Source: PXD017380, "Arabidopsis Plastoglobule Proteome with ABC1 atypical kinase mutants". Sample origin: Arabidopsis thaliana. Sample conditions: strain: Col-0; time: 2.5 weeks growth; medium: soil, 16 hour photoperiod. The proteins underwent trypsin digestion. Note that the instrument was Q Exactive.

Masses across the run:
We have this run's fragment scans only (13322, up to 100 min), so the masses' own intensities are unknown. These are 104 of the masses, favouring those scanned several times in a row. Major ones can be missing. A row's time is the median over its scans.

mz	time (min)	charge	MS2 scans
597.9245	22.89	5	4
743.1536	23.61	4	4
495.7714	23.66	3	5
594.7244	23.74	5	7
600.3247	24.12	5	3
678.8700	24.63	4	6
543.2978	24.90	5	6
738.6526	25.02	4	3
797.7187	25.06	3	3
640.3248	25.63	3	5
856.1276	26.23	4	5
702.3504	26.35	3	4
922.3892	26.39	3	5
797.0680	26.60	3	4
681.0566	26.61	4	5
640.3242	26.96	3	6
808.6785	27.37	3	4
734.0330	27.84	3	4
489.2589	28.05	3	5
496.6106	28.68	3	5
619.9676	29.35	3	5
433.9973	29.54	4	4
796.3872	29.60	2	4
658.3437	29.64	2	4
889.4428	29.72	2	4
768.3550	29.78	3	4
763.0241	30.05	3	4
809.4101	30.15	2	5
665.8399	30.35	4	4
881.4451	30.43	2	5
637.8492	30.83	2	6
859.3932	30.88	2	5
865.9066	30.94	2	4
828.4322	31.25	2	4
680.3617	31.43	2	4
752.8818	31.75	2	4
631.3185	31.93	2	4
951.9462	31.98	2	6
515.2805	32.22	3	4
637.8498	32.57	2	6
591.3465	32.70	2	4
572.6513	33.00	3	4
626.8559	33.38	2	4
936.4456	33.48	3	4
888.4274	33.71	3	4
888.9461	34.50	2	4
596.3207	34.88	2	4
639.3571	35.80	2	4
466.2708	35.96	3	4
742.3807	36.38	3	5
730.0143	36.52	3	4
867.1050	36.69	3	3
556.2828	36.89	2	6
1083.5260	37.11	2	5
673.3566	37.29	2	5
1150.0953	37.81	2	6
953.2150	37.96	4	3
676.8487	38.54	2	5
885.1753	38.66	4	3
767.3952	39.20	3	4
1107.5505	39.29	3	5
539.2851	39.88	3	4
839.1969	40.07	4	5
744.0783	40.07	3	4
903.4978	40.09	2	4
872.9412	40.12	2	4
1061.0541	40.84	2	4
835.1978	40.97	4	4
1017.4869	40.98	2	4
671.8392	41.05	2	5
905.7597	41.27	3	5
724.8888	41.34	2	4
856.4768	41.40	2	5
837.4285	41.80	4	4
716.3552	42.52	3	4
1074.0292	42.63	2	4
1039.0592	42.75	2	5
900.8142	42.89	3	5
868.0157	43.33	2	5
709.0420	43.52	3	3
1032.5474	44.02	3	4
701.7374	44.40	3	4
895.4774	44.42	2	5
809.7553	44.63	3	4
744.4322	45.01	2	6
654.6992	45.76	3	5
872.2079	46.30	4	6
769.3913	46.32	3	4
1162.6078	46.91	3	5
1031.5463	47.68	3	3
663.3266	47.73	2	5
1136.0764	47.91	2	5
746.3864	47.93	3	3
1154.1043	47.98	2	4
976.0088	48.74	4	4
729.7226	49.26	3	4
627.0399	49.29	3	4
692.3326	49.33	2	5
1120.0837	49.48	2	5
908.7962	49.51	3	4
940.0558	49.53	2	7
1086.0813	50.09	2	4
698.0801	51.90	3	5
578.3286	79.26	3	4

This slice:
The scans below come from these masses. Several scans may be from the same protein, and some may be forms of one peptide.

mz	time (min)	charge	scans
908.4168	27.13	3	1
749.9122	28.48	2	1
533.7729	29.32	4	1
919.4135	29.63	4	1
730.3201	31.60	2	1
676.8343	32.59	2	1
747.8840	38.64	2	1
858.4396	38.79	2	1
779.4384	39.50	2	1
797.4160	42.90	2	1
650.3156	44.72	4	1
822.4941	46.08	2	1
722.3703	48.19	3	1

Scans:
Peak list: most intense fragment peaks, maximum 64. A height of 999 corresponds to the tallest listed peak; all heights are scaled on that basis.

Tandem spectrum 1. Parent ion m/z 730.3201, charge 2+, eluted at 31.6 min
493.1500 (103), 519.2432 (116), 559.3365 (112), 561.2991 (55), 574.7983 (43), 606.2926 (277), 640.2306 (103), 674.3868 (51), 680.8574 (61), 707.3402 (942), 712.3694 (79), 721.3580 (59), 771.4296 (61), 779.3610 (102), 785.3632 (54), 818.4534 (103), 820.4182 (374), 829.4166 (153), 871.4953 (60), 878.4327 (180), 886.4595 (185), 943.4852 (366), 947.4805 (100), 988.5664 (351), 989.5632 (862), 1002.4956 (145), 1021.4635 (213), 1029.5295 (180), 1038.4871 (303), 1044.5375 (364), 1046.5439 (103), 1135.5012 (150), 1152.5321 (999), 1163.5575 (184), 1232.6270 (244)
Peptide call: FC[Carbamidomethyl]NW[Dioxidation]ITSTENR
Reliability: strong
From: Photosystem II protein D1 (psbA, P83755)
Fragment matches:
- int. C[Carbamidomethyl]NW[Dioxidation], 493.1500
- y4, 519.2432
- y5, 606.2926
- b4, 640.2306
- y6, 707.3402
- y7, 820.4182
- y8-NH3, 1021.4635
- y8, 1038.4871
- y9-NH3, 1135.5012
- y9, 1152.5321

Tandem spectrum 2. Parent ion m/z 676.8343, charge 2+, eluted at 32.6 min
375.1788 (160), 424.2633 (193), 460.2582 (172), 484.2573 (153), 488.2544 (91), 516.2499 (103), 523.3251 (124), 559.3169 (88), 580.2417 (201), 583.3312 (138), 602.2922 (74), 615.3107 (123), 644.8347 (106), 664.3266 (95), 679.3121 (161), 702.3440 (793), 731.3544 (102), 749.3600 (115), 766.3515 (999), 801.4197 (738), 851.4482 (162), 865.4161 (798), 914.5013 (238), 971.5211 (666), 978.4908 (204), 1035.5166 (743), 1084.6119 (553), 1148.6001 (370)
Peptide call: GM[Oxidation]LGLVSVEEM[Oxidation]R
Reliability: very strong
From: Mitochondrial proton/calcium exchanger protein (LETM1, F4J9G6)
Fragment matches:
- a5, 460.2582
- b5, 488.2544
- b6-CH4SO, 523.3251
- y4, 580.2417
- y5-CH4SO, 615.3107
- precursor-CH4SO²⁺, 644.8347
- y5, 679.3121
- y6-CH4SO, 702.3440
- y6, 766.3515
- y7, 865.4161
- y8-CH4SO, 914.5013
- y9-CH4SO, 971.5211
- y8, 978.4908
- y9, 1035.5166
- y10, 1148.6001

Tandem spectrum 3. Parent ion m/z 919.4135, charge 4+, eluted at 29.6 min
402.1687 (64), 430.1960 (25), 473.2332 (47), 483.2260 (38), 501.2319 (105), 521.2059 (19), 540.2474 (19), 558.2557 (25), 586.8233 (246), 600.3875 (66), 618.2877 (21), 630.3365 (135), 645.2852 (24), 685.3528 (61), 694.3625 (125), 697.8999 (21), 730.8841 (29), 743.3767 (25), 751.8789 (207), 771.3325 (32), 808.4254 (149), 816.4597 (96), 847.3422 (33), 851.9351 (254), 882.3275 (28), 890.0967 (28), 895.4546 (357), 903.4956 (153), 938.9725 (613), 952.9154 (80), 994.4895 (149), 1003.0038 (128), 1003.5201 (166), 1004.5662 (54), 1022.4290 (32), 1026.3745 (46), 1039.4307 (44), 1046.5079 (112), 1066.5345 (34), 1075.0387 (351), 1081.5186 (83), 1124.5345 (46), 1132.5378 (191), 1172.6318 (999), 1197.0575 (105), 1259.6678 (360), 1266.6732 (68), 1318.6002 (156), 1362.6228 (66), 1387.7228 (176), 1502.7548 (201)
Peptide call: ASDAGVGSGSYSGGEEDGSQSSSLDQSPATSSESLKPR
Reliability: very strong
From: Protein PAM71-homolog, chloroplastic (PAM71-HL, Q9T0H9)
Fragment matches:
- b5, 402.1687
- b6-H2O, 483.2260
- b6, 501.2319
- b7-H2O, 540.2474
- b7, 558.2557
- y11²⁺, 586.8233
- y5, 600.3875
- y12²⁺, 630.3365
- b8, 645.2852
- y13-H2O²⁺, 685.3528
- y13²⁺, 694.3625
- y14-NH3²⁺, 743.3767
- y14²⁺, 751.8789
- b10-H2O, 771.3325
- y15²⁺, 808.4254
- y7, 816.4597
- y16²⁺, 851.9351
- y17²⁺, 895.4546
- y8, 903.4956
- y18²⁺, 938.9725
- y19-NH3²⁺, 994.4895
- y19²⁺, 1003.0038
- b12, 1039.4307
- y20²⁺, 1046.5079
- y21²⁺, 1075.0387
- y22²⁺, 1132.5378
- y11, 1172.6318
- y23²⁺, 1197.0575
- y12, 1259.6678
- y26²⁺, 1318.6002
- y13, 1387.7228
- y14, 1502.7548

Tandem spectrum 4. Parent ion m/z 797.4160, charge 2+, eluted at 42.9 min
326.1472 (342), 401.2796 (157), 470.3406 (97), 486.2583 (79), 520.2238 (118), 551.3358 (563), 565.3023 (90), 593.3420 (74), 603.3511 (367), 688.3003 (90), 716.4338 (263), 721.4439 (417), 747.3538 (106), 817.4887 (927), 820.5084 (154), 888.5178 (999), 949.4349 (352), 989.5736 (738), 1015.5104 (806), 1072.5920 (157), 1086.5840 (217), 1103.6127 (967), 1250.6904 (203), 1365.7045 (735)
Peptide call: EVDFNTATLSDILR
Reliability: very strong
From: DEK domain-containing chromatin-associated protein 1 (DEK1, Q9SMM8)
Fragment matches:
- y3, 401.2796
- y5, 603.3511
- b6-H2O, 688.3003
- y6, 716.4338
- y7, 817.4887
- y8, 888.5178
- y9, 989.5736
- y10-NH3, 1086.5840
- y10, 1103.6127
- y11, 1250.6904
- y12, 1365.7045

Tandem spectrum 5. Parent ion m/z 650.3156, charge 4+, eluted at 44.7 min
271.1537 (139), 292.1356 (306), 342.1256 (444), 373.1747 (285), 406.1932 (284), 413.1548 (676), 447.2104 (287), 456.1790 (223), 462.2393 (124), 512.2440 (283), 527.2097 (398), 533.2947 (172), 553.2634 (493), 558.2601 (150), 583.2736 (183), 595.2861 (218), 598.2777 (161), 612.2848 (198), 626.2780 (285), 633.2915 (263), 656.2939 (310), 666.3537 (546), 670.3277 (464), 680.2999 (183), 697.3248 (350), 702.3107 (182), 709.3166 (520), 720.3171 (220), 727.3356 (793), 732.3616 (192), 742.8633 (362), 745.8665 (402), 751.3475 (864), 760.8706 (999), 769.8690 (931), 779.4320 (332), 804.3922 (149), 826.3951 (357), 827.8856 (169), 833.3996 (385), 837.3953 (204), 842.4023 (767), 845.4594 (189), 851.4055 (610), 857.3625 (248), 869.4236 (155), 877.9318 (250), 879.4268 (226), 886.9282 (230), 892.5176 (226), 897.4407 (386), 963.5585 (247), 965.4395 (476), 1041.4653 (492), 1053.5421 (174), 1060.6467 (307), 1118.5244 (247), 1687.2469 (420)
Peptide call: no reliable match

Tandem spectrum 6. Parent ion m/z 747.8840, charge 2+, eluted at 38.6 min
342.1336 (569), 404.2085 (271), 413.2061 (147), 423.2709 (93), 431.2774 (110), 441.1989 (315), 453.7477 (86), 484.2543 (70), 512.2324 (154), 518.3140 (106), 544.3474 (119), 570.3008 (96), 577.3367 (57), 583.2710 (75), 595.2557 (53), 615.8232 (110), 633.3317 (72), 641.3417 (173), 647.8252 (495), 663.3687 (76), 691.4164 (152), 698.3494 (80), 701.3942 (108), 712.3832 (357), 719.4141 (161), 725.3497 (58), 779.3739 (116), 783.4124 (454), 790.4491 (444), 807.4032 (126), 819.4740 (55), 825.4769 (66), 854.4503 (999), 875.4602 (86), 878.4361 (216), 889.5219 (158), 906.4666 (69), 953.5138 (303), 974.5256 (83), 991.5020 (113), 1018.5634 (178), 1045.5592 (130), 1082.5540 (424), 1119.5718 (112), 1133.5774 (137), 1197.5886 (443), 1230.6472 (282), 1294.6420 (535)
Peptide call: VTPDEVAAAAM[Oxidation]YLK
Reliability: very strong
From: Mitochondrial proton/calcium exchanger protein (LETM1, F4J9G6)
Fragment matches:
- int. PDE, 342.1336
- b4, 413.2061
- int. PDEV, 441.1989
- y4, 570.3008
- y5-CH4SO, 577.3367
- y12-CH4SO²⁺, 615.8232
- y5, 641.3417
- y12²⁺, 647.8252
- y13²⁺, 698.3494
- y7-CH4SO, 719.4141
- y7, 783.4124
- y8-CH4SO, 790.4491
- y8, 854.4503
- y9-CH4SO, 889.5219
- y9, 953.5138
- y10-CH4SO, 1018.5634
- y10, 1082.5540
- y11, 1197.5886
- y12-CH4SO, 1230.6472
- y12, 1294.6420

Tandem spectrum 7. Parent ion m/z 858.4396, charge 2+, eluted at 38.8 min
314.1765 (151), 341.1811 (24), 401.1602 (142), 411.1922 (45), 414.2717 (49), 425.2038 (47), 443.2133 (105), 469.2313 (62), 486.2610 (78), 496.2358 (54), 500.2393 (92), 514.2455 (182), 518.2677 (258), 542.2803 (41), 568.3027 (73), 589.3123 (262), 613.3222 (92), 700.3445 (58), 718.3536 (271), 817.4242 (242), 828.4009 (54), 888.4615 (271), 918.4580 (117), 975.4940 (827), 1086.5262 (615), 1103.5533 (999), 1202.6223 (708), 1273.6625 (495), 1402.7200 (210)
Peptide call: LAEEAVQSAVEAWGQK
Reliability: very strong
From: Protein translocase subunit SECA1, chloroplastic (SECA1, Q9SYI0)
Fragment matches:
- b3, 314.1765
- b4-H2O, 425.2038
- b4, 443.2133
- a5, 486.2610
- b5-H2O, 496.2358
- b5, 514.2455
- y4, 518.2677
- y5, 589.3123
- b6, 613.3222
- y6-H2O, 700.3445
- y6, 718.3536
- y7, 817.4242
- y8, 888.4615
- y9, 975.4940
- y10-NH3, 1086.5262
- y10, 1103.5533
- y11, 1202.6223
- y12, 1273.6625
- y13, 1402.7200

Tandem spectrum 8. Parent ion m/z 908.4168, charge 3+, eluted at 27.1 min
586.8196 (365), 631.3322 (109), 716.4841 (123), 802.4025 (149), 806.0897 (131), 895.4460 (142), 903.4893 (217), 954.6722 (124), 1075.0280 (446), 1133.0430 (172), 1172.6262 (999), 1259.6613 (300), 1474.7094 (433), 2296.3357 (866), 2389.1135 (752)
Against scan 3, the neutral mass is about 951.40 Da lighter. Recurring here: that scan's y8, y11, y11²⁺, y12, y17²⁺ and y21²⁺.
Peptide call: SGGEEDGSQSSSLDQSPATSSESLKPR
Reliability: weak
From: Protein PAM71-homolog, chloroplastic (PAM71-HL, Q9T0H9), if the peptide is right
Fragment matches:
- y11²⁺, 586.8196
- y17²⁺, 895.4460
- y8, 903.4893
- y21²⁺, 1075.0280
- y11, 1172.6262
- y12, 1259.6613

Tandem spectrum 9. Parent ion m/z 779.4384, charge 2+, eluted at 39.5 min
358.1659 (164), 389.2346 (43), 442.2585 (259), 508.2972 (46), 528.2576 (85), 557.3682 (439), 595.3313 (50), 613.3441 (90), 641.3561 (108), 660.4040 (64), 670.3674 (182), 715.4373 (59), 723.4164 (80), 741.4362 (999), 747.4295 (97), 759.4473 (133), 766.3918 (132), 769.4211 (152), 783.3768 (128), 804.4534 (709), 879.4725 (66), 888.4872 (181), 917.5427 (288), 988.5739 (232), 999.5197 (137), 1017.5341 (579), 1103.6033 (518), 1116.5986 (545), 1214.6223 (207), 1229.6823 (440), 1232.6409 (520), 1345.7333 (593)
Peptide call: IVIEDAIGSTGLELK
Reliability: strong
From: Cytochrome c biogenesis protein CCS1, chloroplastic (CCS1, Q9XIA4)
Fragment matches:
- int. IED, 358.1659
- b6, 641.3561
- y6, 660.4040
- y7, 747.4295
- y8, 804.4534
- y9, 917.5427
- y10, 988.5739
- y11, 1103.6033
- y12-H2O, 1214.6223
- y12, 1232.6409
- y13, 1345.7333

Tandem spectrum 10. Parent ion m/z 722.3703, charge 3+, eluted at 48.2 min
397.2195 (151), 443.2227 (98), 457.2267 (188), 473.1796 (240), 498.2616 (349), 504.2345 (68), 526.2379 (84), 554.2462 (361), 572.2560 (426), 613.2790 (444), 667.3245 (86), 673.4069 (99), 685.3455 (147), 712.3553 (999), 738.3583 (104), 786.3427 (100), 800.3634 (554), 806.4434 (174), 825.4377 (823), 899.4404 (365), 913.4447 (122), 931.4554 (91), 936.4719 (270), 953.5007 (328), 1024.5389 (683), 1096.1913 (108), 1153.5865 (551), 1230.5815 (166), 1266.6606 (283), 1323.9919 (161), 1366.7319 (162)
Peptide call: EVDEVLDVLEAQIVDTSYK
Reliability: very strong
From: WPP domain-interacting tail-anchored protein 2 (WIT2, A8MQR0)
Fragment matches:
- y4, 498.2616
- b5-H2O, 554.2462
- b5, 572.2560
- y5, 613.2790
- b6-H2O, 667.3245
- b6, 685.3455
- y6, 712.3553
- b7, 800.3634
- y7, 825.4377
- b8, 899.4404
- y8-NH3, 936.4719
- y8, 953.5007
- y9, 1024.5389
- y10, 1153.5865
- y11, 1266.6606

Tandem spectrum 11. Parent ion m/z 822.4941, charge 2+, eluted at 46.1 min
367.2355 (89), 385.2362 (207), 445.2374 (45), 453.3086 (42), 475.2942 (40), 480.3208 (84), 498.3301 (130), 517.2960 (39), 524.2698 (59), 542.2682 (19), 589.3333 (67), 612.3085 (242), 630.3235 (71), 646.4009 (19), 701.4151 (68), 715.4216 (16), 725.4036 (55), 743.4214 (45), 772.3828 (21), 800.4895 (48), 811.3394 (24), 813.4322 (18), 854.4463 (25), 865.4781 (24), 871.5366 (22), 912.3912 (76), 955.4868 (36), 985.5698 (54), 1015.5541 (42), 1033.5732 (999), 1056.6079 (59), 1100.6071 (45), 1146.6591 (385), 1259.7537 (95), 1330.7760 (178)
Peptide call: TLVAILPAYLNALSGK
Reliability: very strong
From: Protein translocase subunit SECA1, chloroplastic (SECA1, Q9SYI0)
Fragment matches:
- b4-H2O, 367.2355
- y5, 475.2942
- b5-H2O, 480.3208
- b5, 498.3301
- y10²⁺, 517.2960
- y6, 589.3333
- int. PAYLNA, 630.3235
- y14²⁺, 715.4216
- y8, 865.4781
- y10-H2O, 1015.5541
- y10, 1033.5732
- y11, 1146.6591
- y12, 1259.7537
- y13, 1330.7760

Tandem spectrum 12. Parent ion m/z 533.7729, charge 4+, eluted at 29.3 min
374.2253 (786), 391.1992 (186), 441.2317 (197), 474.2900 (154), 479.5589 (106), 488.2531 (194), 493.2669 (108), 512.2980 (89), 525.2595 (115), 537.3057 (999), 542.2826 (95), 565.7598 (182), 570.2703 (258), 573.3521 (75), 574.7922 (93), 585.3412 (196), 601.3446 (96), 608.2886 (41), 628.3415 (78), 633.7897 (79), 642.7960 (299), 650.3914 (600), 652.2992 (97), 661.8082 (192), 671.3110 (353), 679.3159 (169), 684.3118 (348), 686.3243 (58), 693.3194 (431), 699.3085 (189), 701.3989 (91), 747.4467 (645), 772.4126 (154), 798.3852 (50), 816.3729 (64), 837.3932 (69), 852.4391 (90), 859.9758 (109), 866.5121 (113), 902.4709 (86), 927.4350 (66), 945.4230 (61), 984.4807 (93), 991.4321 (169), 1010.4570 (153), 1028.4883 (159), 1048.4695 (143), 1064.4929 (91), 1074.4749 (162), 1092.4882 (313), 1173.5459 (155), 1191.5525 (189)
Peptide call: GHVFEEM[Oxidation]QRPGTPLYNIK
Reliability: strong
From: Elongation factor 2 (LOS1, Q9ASR1)
Fragment matches:
- y6²⁺, 374.2253
- int. LYN, 391.1992
- b4, 441.2317
- int. PLYN, 488.2531
- y4, 537.3057
- b9²⁺, 565.7598
- b5, 570.2703
- b11-H2O²⁺, 633.7897
- b11²⁺, 642.7960
- y5, 650.3914
- b12-H2O²⁺, 684.3118
- b12²⁺, 693.3194
- b6, 699.3085
- y6, 747.4467
- b14²⁺, 798.3852
- b17-H2O²⁺, 984.4807

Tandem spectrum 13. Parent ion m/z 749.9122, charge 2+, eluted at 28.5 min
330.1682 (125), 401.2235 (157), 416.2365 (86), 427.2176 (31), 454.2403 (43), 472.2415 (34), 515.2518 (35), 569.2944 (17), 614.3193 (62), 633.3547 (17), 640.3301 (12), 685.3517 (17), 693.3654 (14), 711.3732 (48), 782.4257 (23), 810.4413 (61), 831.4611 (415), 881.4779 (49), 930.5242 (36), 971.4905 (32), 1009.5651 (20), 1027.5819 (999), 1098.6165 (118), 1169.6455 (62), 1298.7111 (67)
Peptide call: SIEAAPVPTSSAAVAK
Reliability: strong
From: Probable inactive receptor kinase At5g16590 (At5g16590, Q9FMD7)
Fragment matches:
- b3, 330.1682
- y9²⁺, 416.2365
- b5, 472.2415
- b6, 569.2944
- y7, 633.3547
- y9, 831.4611
- y10, 930.5242
- y11-H2O, 1009.5651
- y11, 1027.5819
- y12, 1098.6165
- y13, 1169.6455
- y14, 1298.7111

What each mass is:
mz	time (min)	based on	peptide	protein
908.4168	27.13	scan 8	SGGEEDGSQSSSLDQSPATSSESLKPR (uncertain)	PAM71-HL, if the peptide is right
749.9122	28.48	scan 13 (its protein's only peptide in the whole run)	SIEAAPVPTSSAAVAK	At5g16590 (rests on one peptide)
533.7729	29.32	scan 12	GHVFEEM[Oxidation]QRPGTPLYNIK	LOS1
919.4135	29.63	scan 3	ASDAGVGSGSYSGGEEDGSQSSSLDQSPATSSESLKPR	PAM71-HL
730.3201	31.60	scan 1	FC[Carbamidomethyl]NW[Dioxidation]ITSTENR	psbA
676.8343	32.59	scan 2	GM[Oxidation]LGLVSVEEM[Oxidation]R	LETM1
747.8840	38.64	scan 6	VTPDEVAAAAM[Oxidation]YLK	LETM1
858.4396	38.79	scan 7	LAEEAVQSAVEAWGQK	SECA1
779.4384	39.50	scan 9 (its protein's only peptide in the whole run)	IVIEDAIGSTGLELK	CCS1 (rests on one peptide)
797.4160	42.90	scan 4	EVDFNTATLSDILR	DEK1
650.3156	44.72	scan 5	unassigned	-
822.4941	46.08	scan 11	TLVAILPAYLNALSGK	SECA1
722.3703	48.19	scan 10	EVDEVLDVLEAQIVDTSYK	WIT2

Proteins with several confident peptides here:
- Scans 2 and 6: 2 peptides of Mitochondrial proton/calcium exchanger protein (LETM1, F4J9G6). These scans cover residues 437-448 and 694-707 of its 760 residues.
- Scans 7 and 11: 2 peptides of Protein translocase subunit SECA1, chloroplastic (SECA1, Q9SYI0). These scans cover residues 183-198 and 630-645 of its 1022 residues.